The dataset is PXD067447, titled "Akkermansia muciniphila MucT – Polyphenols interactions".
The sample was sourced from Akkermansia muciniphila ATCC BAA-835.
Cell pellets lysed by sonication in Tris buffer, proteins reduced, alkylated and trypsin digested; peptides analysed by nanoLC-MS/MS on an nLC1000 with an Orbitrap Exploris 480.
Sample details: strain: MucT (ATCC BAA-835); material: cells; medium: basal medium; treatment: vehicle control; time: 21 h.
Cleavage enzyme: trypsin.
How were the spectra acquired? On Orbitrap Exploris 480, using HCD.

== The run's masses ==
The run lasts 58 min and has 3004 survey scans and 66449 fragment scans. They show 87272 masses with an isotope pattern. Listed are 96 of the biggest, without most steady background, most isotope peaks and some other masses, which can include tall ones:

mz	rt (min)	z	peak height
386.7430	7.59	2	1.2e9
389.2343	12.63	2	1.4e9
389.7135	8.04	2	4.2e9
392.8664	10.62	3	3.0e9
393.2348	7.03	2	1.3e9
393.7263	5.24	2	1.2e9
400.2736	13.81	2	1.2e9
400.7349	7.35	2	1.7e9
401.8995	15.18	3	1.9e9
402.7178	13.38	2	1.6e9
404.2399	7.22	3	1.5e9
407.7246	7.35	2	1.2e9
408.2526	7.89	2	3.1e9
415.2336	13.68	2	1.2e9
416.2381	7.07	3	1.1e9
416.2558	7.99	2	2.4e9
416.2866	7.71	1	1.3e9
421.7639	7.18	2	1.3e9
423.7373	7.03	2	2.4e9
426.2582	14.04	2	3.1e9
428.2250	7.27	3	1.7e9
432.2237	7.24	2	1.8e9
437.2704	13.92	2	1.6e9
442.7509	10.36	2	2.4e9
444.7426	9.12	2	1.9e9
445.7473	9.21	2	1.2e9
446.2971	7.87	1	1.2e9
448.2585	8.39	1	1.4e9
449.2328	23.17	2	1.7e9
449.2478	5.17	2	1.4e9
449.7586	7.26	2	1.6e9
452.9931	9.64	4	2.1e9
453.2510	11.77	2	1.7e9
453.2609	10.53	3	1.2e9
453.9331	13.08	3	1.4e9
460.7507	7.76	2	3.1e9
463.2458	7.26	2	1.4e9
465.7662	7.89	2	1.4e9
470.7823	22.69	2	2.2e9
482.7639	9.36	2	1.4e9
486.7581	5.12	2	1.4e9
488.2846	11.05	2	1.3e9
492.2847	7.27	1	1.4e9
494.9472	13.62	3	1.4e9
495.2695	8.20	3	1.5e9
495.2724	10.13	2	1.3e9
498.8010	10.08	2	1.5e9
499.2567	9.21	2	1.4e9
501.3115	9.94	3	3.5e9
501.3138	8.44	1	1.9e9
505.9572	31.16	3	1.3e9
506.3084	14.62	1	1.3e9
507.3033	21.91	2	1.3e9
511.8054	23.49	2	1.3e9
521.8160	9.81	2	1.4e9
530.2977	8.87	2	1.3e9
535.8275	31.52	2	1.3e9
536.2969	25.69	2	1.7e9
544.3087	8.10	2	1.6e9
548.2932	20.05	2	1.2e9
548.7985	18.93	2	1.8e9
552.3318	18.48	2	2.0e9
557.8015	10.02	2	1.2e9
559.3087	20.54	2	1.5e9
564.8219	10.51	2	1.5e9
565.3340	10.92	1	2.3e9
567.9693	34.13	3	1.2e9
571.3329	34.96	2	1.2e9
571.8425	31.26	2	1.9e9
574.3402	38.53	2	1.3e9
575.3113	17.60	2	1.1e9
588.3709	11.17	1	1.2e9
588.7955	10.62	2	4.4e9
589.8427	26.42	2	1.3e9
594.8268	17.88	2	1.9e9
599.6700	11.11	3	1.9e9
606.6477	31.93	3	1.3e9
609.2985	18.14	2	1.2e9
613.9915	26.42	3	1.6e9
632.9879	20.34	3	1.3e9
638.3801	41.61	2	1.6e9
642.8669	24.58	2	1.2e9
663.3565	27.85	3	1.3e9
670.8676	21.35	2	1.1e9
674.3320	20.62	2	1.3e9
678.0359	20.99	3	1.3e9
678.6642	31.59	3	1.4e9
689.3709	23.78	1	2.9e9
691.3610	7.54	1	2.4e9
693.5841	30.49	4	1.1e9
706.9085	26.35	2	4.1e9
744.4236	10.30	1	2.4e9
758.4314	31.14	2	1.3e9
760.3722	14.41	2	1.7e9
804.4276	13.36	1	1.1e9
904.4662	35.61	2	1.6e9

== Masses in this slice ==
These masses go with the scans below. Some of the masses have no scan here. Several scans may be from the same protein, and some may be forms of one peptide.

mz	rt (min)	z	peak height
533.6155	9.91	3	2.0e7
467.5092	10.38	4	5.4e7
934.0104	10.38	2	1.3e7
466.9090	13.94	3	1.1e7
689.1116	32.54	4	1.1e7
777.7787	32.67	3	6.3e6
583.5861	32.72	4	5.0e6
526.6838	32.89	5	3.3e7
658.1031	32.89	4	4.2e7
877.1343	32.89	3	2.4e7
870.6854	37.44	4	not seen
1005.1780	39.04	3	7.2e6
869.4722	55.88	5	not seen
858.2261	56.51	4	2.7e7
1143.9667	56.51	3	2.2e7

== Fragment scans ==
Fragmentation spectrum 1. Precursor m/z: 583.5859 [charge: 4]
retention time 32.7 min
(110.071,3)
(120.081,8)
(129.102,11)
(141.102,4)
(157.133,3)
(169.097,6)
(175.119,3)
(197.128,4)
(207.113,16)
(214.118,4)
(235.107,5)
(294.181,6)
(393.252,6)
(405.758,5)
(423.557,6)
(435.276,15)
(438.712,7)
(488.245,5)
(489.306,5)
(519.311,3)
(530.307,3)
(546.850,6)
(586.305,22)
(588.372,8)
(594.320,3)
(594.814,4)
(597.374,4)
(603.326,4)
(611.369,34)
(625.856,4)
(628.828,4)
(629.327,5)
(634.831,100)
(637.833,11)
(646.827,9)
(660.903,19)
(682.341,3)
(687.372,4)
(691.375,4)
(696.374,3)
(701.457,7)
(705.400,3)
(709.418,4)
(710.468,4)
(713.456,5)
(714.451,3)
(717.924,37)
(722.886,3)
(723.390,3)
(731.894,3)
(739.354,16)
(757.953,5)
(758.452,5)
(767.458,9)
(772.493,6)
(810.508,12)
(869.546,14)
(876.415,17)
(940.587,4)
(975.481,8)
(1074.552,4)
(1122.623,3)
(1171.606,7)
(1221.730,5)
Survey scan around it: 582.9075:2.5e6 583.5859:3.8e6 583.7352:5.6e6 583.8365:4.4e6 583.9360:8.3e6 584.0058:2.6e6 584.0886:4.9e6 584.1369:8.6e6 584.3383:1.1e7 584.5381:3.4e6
Rank 1: QKARPYLFSNSVAPAIVAASIK (prob. 90%)
Source protein: 2-amino-3-ketobutyrate coenzyme A ligase (kbl, B2ULD3)
Peak labels:
* 489.306 = y5
* 588.372 = y6
* 701.457 = y7
* 772.493 = y8
* 869.546 = y9
* 435.276 = y9^2+
* 940.587 = y10
* 603.326 = b10^2+
* 696.374 = b12^2+
* 731.894 = b13^2+
* 691.375 = b20^3+
* 129.102 = y1-18
* 120.081 = b2-18^2+
* 594.320 = b10-18^2+
* 594.814 = b10-17^2+
* 637.833 = b11-18^2+
* 687.372 = b12-18^2+
* 722.886 = b13-18^2+
* 530.307 = RPYL internal
* 723.390 = b13-18^2+ isotope
Likely interfering peptide: ALKQLRPLTAEVNVLPPVVHGSAMFAR (5+, m/z 583.74): y1 175.119, b6 710.468, y7 739.354, y8 876.415, y9 975.481, y10 1074.552, y11 1171.606, b11 1221.730

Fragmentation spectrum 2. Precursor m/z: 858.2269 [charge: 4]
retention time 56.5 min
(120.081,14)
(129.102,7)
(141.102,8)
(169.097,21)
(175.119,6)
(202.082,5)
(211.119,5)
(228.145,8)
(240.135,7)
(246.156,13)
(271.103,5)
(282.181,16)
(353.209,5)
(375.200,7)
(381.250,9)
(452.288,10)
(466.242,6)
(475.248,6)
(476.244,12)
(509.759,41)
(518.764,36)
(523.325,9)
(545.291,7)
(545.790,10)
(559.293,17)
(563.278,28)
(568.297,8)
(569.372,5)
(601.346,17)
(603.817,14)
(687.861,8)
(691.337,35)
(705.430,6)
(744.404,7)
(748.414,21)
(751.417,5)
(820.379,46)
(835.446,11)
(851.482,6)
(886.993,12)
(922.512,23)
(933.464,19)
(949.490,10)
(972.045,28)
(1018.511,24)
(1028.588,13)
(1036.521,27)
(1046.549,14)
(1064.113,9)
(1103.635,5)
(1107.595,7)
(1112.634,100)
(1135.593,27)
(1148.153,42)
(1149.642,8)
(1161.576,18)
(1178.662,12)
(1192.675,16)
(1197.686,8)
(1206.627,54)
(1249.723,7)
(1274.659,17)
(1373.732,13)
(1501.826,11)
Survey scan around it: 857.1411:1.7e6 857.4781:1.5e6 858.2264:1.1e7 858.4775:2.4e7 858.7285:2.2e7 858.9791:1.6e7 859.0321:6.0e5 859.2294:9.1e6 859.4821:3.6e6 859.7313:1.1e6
Rank 1: ARPYLFSNSVAPAIVAASIKVLDLLEQSTEAR (prob. 99%)
Source protein: 2-amino-3-ketobutyrate coenzyme A ligase (kbl, B2ULD3)
Peak labels:
* 175.119 = y1
* 246.156 = y2
* 375.200 = y3
* 476.244 = y4
* 563.278 = y5
* 691.337 = y6
* 820.379 = y7
* 933.464 = y8
* 1046.549 = y9
* 1161.576 = y10
* 1274.659 = y11
* 1373.732 = y12
* 1501.826 = y13
* 751.417 = y13^2+
* 886.993 = y16^2+
* 922.512 = y17^2+
* 972.045 = y18^2+
* 1028.588 = y19^2+
* 1064.113 = y20^2+
* 1112.634 = y21^2+
* 1148.153 = y22^2+
* 1197.686 = y23^2+
* 228.145 = b2
* 601.346 = b5
* 748.414 = b6
* 835.446 = b7
* 949.490 = b8
* 475.248 = b8^2+
* 1036.521 = b9
* 518.764 = b9^2+
* 1135.593 = b10
* 568.297 = b10^2+
* 1206.627 = b11
* 603.817 = b11^2+
* 687.861 = b13^2+
* 744.404 = b14^2+
* 1192.675 = b23^2+
* 1103.635 = y21-18^2+
* 211.119 = b2-17
* 466.242 = b8-18^2+
* 1018.511 = b9-18
* 509.759 = b9-18^2+
* 559.293 = b10-18^2+
* 1107.595 = a10
* 141.102 = AP-28 internal
* 169.097 = AP internal
* 202.082 = SN internal
* 240.135 = APA internal
* 282.181 = PAI internal
* 381.250 = PAIV internal
* 452.288 = PAIVA internal
* 523.325 = PAIVAA internal
* 120.081 = F immonium

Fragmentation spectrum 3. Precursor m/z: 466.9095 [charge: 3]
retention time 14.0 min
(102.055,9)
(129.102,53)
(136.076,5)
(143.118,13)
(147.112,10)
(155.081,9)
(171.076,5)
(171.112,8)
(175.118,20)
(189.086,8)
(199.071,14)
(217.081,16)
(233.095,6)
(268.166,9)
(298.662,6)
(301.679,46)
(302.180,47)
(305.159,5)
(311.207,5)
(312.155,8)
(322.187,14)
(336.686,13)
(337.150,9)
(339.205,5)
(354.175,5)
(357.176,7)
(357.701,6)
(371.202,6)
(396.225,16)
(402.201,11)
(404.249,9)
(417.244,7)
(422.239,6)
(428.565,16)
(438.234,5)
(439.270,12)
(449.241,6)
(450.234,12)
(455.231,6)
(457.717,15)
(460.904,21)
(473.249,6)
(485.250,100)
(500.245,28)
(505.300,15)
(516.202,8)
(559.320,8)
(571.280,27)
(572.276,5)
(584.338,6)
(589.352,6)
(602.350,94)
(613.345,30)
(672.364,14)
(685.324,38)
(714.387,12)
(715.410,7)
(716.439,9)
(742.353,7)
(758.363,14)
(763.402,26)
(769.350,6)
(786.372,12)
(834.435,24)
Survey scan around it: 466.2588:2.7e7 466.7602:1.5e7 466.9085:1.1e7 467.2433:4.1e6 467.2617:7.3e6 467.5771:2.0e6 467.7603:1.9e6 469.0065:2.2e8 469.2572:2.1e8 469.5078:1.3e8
Rank 1: DRVEANTKYFR (prob. 99%)
Source protein: 2-amino-3-ketobutyrate coenzyme A ligase (kbl, B2ULD3)
Peak labels:
* 175.118 = y1
* 322.187 = y2
* 485.250 = y3
* 613.345 = y4
* 714.387 = y5
* 357.701 = y5^2+
* 450.234 = y7^2+
* 428.565 = y10^3+
* 371.202 = b3
* 500.245 = b4
* 571.280 = b5
* 685.324 = b6
* 786.372 = b7
* 305.159 = y2-17
* 298.662 = y4-17^2+
* 354.175 = b3-17
* 769.350 = b7-17
* 460.904 = precursor-18^3+
* 102.055 = E immonium
* 136.076 = Y immonium

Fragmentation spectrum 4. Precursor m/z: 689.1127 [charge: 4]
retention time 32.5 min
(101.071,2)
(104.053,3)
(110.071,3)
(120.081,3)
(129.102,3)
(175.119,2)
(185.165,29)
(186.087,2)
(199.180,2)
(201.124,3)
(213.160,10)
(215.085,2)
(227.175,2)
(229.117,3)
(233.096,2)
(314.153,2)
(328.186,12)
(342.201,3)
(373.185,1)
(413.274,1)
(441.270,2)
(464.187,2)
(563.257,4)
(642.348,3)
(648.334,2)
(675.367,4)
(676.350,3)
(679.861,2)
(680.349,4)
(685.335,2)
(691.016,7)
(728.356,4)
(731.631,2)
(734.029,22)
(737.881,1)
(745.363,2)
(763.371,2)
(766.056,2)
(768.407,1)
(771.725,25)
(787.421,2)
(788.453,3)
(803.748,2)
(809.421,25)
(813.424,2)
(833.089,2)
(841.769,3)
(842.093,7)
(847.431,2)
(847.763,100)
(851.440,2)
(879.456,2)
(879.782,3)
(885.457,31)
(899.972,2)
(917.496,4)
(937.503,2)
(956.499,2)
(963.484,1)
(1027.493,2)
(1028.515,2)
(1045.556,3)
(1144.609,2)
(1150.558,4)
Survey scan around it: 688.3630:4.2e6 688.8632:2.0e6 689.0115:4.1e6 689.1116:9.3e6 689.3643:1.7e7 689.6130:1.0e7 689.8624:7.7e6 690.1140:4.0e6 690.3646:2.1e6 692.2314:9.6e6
Rank 1: VLDLLEQSTEARDRVEANTKYFR (prob. 99%)
Source protein: 2-amino-3-ketobutyrate coenzyme A ligase (kbl, B2ULD3)
Peak labels:
* 175.119 = y1
* 1028.515 = y8
* 642.348 = y10^2+
* 813.424 = y13^2+
* 648.334 = y16^3+
* 691.016 = y17^3+
* 734.029 = y18^3+
* 771.725 = y19^3+
* 809.421 = y20^3+
* 847.763 = y21^3+
* 885.457 = y22^3+
* 213.160 = b2
* 328.186 = b3
* 441.270 = b4
* 185.165 = a2
* 413.274 = a4
* 186.087 = AN internal
* 199.180 = LL-28 internal
* 201.124 = LD-28 internal
* 227.175 = LL internal
* 229.117 = LD internal
* 342.201 = LDL internal
* 101.071 = Q immonium
* 120.081 = F immonium

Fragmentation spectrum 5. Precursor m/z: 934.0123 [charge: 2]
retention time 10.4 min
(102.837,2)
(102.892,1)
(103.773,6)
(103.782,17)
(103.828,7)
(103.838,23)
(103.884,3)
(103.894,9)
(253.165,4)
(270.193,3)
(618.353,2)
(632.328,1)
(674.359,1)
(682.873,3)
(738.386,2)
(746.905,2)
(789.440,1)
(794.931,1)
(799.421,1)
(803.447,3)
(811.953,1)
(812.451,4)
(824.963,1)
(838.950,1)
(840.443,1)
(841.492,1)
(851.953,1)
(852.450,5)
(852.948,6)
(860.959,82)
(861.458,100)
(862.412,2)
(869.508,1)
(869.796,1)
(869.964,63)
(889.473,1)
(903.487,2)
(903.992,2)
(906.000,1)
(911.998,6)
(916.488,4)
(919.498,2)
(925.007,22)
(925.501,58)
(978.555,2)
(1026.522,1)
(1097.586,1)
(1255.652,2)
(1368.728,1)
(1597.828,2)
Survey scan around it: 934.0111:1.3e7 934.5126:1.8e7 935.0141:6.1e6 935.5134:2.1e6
Rank 1: IRTQISAAHTREQLDK (prob. 99%)
Source protein: 2-amino-3-ketobutyrate coenzyme A ligase (kbl, B2ULD3)
Peak labels:
* 632.328 = y5
* 889.473 = y7
* 1026.522 = y8
* 1097.586 = y9
* 1255.652 = y11
* 1368.728 = y12
* 1597.828 = y14
* 799.421 = y14^2+
* 270.193 = b2
* 841.492 = b8
* 978.555 = b9
* 618.353 = b11^2+
* 682.873 = b12^2+
* 746.905 = b13^2+
* 803.447 = b14^2+
* 860.959 = b15^2+
* 253.165 = b2-17
* 674.359 = b12-17^2+
* 738.386 = b13-17^2+
* 794.931 = b14-17^2+
* 851.953 = b15-18^2+
* 852.450 = b15-17^2+
* 925.007 = precursor-18^2+
* 925.501 = precursor-17^2+
* 852.948 = b15-17^2+ isotope
* 861.458 = b15^2+ isotope

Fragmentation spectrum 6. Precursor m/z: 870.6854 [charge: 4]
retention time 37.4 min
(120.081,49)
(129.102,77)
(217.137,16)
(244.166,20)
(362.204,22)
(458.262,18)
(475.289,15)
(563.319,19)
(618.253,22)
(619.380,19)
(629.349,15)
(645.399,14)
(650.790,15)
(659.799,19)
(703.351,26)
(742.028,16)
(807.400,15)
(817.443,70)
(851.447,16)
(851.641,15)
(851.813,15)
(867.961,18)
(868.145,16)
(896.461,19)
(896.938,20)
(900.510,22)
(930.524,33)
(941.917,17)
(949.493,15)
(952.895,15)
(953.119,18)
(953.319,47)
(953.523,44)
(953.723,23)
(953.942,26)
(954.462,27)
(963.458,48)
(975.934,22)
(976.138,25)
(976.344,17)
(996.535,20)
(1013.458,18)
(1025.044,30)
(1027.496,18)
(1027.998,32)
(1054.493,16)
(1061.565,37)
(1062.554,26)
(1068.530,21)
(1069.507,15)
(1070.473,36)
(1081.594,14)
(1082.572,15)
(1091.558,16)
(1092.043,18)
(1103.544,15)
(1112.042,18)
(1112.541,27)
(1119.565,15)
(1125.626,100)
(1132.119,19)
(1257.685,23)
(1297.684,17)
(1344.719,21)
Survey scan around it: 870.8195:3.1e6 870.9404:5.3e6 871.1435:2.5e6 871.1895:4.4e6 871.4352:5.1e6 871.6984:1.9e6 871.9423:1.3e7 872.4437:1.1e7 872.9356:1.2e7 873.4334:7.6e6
Rank 1: YFRDAMTGAGFTIGGKDHPISPVMLGDAVLSQK (prob. 90%)
Source protein: 2-amino-3-ketobutyrate coenzyme A ligase (kbl, B2ULD3)
Peak labels:
* 362.204 = y3
* 475.289 = y4
* 645.399 = y6
* 817.443 = y8
* 930.524 = y9
* 1061.565 = y10
* 1257.685 = y12
* 629.349 = y12^2+
* 1344.719 = y13
* 996.535 = y19^2+
* 1025.044 = y20^2+
* 1081.594 = y21^2+
* 1132.119 = y22^2+
* 1013.458 = b9
* 1070.473 = b10
* 659.799 = b12^2+
* 963.458 = b18^2+
* 1068.530 = b20^2+
* 1112.042 = b21^2+
* 129.102 = y1-18
* 458.262 = y4-17
* 650.790 = b12-18^2+
* 954.462 = b18-18^2+
* 1103.544 = b21-17^2+
* 120.081 = F immonium
* 1112.541 = b21^2+ isotope

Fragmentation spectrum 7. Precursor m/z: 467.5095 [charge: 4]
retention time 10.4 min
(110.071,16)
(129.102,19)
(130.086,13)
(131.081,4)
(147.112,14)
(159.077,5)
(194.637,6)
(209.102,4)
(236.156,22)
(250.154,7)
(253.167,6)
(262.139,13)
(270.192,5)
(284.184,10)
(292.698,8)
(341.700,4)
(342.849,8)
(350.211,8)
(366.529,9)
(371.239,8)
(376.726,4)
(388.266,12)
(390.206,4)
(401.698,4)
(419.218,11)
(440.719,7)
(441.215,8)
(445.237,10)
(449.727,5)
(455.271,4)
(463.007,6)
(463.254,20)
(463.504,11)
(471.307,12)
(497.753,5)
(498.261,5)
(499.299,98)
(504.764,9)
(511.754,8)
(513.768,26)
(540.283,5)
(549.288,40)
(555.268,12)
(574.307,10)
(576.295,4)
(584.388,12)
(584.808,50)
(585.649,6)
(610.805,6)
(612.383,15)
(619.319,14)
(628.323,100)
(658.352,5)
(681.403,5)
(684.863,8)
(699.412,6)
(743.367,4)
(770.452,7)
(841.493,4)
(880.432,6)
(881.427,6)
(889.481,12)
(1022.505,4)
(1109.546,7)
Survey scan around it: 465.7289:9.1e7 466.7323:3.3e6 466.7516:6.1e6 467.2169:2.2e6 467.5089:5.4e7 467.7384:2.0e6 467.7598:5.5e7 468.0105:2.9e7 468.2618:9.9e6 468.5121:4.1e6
The same neutral mass as scan 5, at another charge and at about the same time. The peaks in common include that scan's b2, b8 and y7.
Rank 1: IRTQISAAHTREQLDK (prob. 99%)
Source protein: 2-amino-3-ketobutyrate coenzyme A ligase (kbl, B2ULD3)
Peak labels:
* 147.112 = y1
* 262.139 = y2
* 889.481 = y7
* 445.237 = y7^2+
* 513.768 = y8^2+
* 342.849 = y8^3+
* 549.288 = y9^2+
* 366.529 = y9^3+
* 584.808 = y10^2+
* 390.206 = y10^3+
* 628.323 = y11^2+
* 419.218 = y11^3+
* 684.863 = y12^2+
* 270.192 = b2
* 371.239 = b3
* 499.299 = b4
* 250.154 = b4^2+
* 612.383 = b5
* 699.412 = b6
* 350.211 = b6^2+
* 770.452 = b7
* 841.493 = b8
* 574.307 = b15^3+
* 129.102 = y1-18
* 130.086 = y1-17
* 504.764 = y8-18^2+
* 540.283 = y9-18^2+
* 576.295 = y10-17^2+
* 619.319 = y11-18^2+
* 253.167 = b2-17
* 681.403 = b6-18
* 341.700 = b6-17^2+
* 376.726 = b7-18^2+
* 584.388 = a5
* 463.007 = precursor-18^4+
* 463.254 = precursor-17^4+
* 131.081 = SA-28 internal
* 159.077 = SA internal
* 209.102 = AH internal
* 110.071 = H immonium
* 463.504 = precursor-17^4+ isotope

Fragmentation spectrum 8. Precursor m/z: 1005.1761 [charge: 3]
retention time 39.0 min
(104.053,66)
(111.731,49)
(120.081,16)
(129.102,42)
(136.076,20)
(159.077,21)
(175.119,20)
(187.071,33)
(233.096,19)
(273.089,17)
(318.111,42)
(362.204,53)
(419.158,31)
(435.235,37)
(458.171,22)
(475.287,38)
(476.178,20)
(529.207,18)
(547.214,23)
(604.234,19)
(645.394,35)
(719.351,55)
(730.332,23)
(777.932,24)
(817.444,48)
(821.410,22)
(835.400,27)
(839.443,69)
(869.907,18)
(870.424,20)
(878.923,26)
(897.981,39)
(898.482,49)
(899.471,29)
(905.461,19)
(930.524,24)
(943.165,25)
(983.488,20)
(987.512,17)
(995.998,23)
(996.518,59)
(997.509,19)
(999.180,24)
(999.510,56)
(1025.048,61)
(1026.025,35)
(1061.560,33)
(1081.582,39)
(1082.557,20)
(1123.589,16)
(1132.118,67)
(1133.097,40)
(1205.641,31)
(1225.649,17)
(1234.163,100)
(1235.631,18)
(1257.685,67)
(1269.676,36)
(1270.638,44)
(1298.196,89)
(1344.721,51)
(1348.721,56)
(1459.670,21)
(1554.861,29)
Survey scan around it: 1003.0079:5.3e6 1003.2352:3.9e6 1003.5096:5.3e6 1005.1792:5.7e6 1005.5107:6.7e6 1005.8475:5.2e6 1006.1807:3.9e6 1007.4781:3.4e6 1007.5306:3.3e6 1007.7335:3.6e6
Relative to scan 6, the neutral mass is about 466.21 Da lighter. The peaks in common include scan 6's y9, y10, y12, y13, y19^2+, y20^2+, y21^2+ and y22^2+. Moved by the same mass, divided by the ion's charge: scan 6's b21^2+ to 878.923 (b18^2+ here).
Rank 1: DAMTGAGFTIGGKDHPISPVMLGDAVLSQK (prob. 99%)
Source protein: 2-amino-3-ketobutyrate coenzyme A ligase (kbl, B2ULD3)
Peak labels:
* 362.204 = y3
* 475.287 = y4
* 645.394 = y6
* 817.444 = y8
* 930.524 = y9
* 1061.560 = y10
* 1257.685 = y12
* 1344.721 = y13
* 1554.861 = y15
* 777.932 = y15^2+
* 996.518 = y19^2+
* 1025.048 = y20^2+
* 1081.582 = y21^2+
* 1132.118 = y22^2+
* 1205.641 = y23^2+
* 1234.163 = y24^2+
* 1269.676 = y25^2+
* 1298.196 = y26^2+
* 1348.721 = y27^2+
* 899.471 = y27^3+
* 187.071 = b2
* 318.111 = b3
* 419.158 = b4
* 476.178 = b5
* 547.214 = b6
* 604.234 = b7
* 1459.670 = b15
* 730.332 = b15^2+
* 835.400 = b17^2+
* 878.923 = b18^2+
* 129.102 = y1-18
* 987.512 = y19-18^2+
* 1123.589 = y22-17^2+
* 1225.649 = y24-17^2+
* 458.171 = b5-18
* 529.207 = b6-18
* 869.907 = b18-18^2+
* 870.424 = b18-17^2+
* 159.077 = a2
* 999.180 = precursor-18^3+
* 999.510 = precursor-17^3+
* 233.096 = MT internal
* 435.235 = HPIS internal
* 104.053 = M immonium
* 120.081 = F immonium

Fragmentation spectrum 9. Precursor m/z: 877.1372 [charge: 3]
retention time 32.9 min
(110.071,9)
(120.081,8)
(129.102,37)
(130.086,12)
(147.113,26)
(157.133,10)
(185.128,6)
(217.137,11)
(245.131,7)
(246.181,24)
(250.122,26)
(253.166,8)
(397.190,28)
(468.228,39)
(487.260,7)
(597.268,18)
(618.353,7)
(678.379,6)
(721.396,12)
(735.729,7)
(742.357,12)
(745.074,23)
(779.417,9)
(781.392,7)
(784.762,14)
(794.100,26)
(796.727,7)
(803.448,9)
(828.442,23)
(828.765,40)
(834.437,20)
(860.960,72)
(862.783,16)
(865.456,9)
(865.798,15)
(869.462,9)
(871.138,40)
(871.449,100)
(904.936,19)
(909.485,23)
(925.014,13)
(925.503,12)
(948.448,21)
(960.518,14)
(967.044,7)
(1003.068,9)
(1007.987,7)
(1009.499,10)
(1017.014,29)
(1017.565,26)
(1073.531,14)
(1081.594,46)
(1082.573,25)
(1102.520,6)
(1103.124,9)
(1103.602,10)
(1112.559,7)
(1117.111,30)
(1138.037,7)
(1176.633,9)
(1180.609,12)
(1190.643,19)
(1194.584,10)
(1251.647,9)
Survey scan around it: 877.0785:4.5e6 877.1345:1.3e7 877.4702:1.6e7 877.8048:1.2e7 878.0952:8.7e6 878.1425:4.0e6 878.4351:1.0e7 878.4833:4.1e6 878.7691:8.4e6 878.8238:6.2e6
Compared with scan 5, the neutral mass is about 762.38 Da heavier. Shared peaks include that scan's b11^2+, b14^2+ and b15^2+. Shifted by that mass, divided by the ion's charge: that scan's y14^2+ to 1180.609 (y21^2+ here).
Rank 1: IRTQISAAHTREQLDKAIEAFCK (prob. 99%)
Source protein: 2-amino-3-ketobutyrate coenzyme A ligase (kbl, B2ULD3)
Peak labels:
* 147.113 = y1
* 250.122 = y2
* 397.190 = y3
* 468.228 = y4
* 597.268 = y5
* 781.392 = y7
* 909.485 = y8
* 1009.499 = y18^2+
* 1180.609 = y21^2+
* 618.353 = b11^2+
* 803.448 = b14^2+
* 860.960 = b15^2+
* 925.014 = b16^2+
* 960.518 = b17^2+
* 1081.594 = b19^2+
* 1117.111 = b20^2+
* 1190.643 = b21^2+
* 129.102 = y1-18
* 130.086 = y1-17
* 253.166 = b2-17
* 871.138 = precursor-18^3+
* 871.449 = precursor-17^3+
* 157.133 = AI-28 internal
* 185.128 = AI internal
* 110.071 = H immonium
* 120.081 = F immonium

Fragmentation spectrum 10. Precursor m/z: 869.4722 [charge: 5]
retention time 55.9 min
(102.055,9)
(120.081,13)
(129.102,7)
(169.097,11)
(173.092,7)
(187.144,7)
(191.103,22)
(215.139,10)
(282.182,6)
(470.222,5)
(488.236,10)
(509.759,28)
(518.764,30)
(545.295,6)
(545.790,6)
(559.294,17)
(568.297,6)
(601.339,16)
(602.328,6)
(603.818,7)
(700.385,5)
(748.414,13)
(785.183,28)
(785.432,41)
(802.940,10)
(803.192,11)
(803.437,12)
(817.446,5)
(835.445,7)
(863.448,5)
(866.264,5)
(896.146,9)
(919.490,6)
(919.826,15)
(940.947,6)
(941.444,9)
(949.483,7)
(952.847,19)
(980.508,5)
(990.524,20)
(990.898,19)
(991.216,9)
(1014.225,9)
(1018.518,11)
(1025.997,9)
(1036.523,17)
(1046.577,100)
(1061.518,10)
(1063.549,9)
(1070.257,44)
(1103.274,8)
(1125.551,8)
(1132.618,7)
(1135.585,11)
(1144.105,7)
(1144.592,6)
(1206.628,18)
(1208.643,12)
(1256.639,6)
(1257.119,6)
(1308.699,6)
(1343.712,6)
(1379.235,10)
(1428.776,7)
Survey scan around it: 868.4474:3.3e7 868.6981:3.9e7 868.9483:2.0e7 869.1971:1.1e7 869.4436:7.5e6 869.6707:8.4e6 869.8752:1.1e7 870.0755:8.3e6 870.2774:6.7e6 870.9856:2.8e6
Relative to scan 2, this peptide measures about 913.45 Da heavier. Shared peaks include that scan's b7, b8, b9, b9^2+, b10, b10^2+, b11 and b11^2+. Moved by the same mass, divided by the ion's charge: that scan's y16^2+ to 1343.712 (y24^2+ here), y17^2+ to 1379.235 (y25^2+ here), y18^2+ to 1428.776 (y26^2+ here).
Rank 1: ARPYLFSNSVAPAIVAASIKVLDLLEQSTEARDRVEANTK (prob. 90%)
Source protein: 2-amino-3-ketobutyrate coenzyme A ligase (kbl, B2ULD3)
Peak labels:
* 817.446 = y7
* 980.508 = y17^2+
* 1144.105 = y20^2+
* 1343.712 = y24^2+
* 896.146 = y24^3+
* 1379.235 = y25^2+
* 919.826 = y25^3+
* 1428.776 = y26^2+
* 952.847 = y26^3+
* 1014.225 = y28^3+
* 1046.577 = y29^3+
* 1070.257 = y30^3+
* 1103.274 = y31^3+
* 601.339 = b5
* 748.414 = b6
* 835.445 = b7
* 949.483 = b8
* 1036.523 = b9
* 518.764 = b9^2+
* 1135.585 = b10
* 568.297 = b10^2+
* 1206.628 = b11
* 603.818 = b11^2+
* 129.102 = y1-18
* 173.092 = y3-17^2+
* 1018.518 = b9-18
* 509.759 = b9-18^2+
* 559.294 = b10-18^2+
* 785.432 = b15-17^2+
* 169.097 = AP internal
* 282.182 = PAI internal
* 102.055 = E immonium
* 120.081 = F immonium

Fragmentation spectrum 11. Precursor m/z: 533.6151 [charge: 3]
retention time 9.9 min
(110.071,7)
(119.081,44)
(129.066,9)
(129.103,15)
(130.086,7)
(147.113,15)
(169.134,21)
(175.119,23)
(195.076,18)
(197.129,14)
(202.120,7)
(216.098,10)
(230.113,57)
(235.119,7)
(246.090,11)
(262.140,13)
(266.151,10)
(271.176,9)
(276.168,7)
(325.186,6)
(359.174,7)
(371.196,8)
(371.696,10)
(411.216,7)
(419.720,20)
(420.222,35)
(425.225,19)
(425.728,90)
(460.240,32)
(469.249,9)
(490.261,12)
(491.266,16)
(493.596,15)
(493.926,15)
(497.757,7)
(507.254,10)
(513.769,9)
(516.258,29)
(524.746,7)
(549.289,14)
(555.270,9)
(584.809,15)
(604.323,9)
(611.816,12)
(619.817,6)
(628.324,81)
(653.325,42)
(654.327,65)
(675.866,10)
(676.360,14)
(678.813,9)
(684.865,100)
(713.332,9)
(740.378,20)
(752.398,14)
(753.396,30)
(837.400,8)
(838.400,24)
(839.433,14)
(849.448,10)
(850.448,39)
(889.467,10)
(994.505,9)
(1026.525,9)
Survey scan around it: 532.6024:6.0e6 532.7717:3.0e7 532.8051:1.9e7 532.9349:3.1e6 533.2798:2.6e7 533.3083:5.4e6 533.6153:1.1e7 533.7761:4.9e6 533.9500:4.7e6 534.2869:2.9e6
Rank 1: TQISAAHTREQLDK at M+1 (prob. 99%)
Source protein: 2-amino-3-ketobutyrate coenzyme A ligase (kbl, B2ULD3)
Peak labels:
* 147.113 = y1
* 262.140 = y2
* 889.467 = y7
* 1026.525 = y8
* 513.769 = y8^2+
* 549.289 = y9^2+
* 584.809 = y10^2+
* 628.324 = y11^2+
* 684.865 = y12^2+
* 230.113 = b2
* 129.103 = y1-18
* 130.086 = y1-17
* 675.866 = y12-18^2+
* 740.378 = y13-17^2+
* 325.186 = b3-18
* 202.120 = a2
* 110.071 = H immonium

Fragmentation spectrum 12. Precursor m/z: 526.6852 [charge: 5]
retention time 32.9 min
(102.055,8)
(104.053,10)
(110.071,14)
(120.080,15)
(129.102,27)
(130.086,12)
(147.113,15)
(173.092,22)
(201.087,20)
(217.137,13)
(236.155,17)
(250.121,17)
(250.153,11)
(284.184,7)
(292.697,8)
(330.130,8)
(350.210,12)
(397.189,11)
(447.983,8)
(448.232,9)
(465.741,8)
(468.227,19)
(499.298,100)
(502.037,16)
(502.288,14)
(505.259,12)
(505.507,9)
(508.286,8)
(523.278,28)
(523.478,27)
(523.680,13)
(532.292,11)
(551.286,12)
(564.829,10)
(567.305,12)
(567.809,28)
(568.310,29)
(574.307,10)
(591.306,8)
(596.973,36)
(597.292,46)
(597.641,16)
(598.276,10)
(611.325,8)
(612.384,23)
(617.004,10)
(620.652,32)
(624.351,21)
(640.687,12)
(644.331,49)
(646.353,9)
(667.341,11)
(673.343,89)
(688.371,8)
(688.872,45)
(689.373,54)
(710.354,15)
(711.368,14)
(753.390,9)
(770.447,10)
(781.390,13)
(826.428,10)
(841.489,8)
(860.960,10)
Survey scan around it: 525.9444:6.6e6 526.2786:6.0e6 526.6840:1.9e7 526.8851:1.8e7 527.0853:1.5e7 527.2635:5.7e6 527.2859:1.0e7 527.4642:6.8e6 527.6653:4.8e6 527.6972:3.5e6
The same neutral mass as scan 9, in a different charge state and at about the same time. Shared peaks include that scan's b15^2+, y1, y2, y3, y4 and y7.
Rank 1: IRTQISAAHTREQLDKAIEAFCK (prob. 99%)
Source protein: 2-amino-3-ketobutyrate coenzyme A ligase (kbl, B2ULD3)
Peak labels:
* 147.113 = y1
* 250.121 = y2
* 397.189 = y3
* 468.227 = y4
* 710.354 = y6
* 781.390 = y7
* 826.428 = y14^2+
* 551.286 = y14^3+
* 596.973 = y15^3+
* 620.652 = y16^3+
* 644.331 = y17^3+
* 673.343 = y18^3+
* 499.298 = b4
* 250.153 = b4^2+
* 612.384 = b5
* 350.210 = b6^2+
* 770.447 = b7
* 841.489 = b8
* 860.960 = b15^2+
* 574.307 = b15^3+
* 617.004 = b16^3+
* 640.687 = b17^3+
* 129.102 = y1-18
* 130.086 = y1-17
* 523.278 = precursor-17^5+
* 173.092 = EA-28 internal
* 201.087 = EA internal
* 102.055 = E immonium
* 110.071 = H immonium
* 120.080 = F immonium
* 523.478 = precursor-17^5+ isotope
* 523.680 = precursor-17^5+ 2nd isotope

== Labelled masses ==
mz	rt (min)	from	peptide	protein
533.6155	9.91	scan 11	TQISAAHTREQLDK at M+1	kbl
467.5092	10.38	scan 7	IRTQISAAHTREQLDK	kbl
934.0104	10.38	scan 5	IRTQISAAHTREQLDK	kbl
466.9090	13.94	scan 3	DRVEANTKYFR	kbl
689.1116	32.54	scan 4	VLDLLEQSTEARDRVEANTKYFR	kbl
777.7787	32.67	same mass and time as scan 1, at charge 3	QKARPYLFSNSVAPAIVAASIK	kbl
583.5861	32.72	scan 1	QKARPYLFSNSVAPAIVAASIK	kbl
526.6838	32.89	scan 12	IRTQISAAHTREQLDKAIEAFCK	kbl
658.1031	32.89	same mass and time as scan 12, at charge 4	IRTQISAAHTREQLDKAIEAFCK	kbl
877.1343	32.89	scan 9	IRTQISAAHTREQLDKAIEAFCK	kbl
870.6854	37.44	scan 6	YFRDAMTGAGFTIGGKDHPISPVMLGDAVLSQK	kbl
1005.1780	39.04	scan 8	DAMTGAGFTIGGKDHPISPVMLGDAVLSQK	kbl
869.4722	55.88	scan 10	ARPYLFSNSVAPAIVAASIKVLDLLEQSTEARDRVEANTK	kbl
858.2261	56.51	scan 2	ARPYLFSNSVAPAIVAASIKVLDLLEQSTEAR	kbl
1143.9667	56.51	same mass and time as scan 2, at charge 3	ARPYLFSNSVAPAIVAASIKVLDLLEQSTEAR	kbl

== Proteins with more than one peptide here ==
- Scans 1, 2, 3, 4, 5, 6, 7, 8, 9, 10, 11 and 12: 10 peptides of 2-amino-3-ketobutyrate coenzyme A ligase (kbl, B2ULD3). These scans cover residues 267-341 and 368-390 of its 399 residues.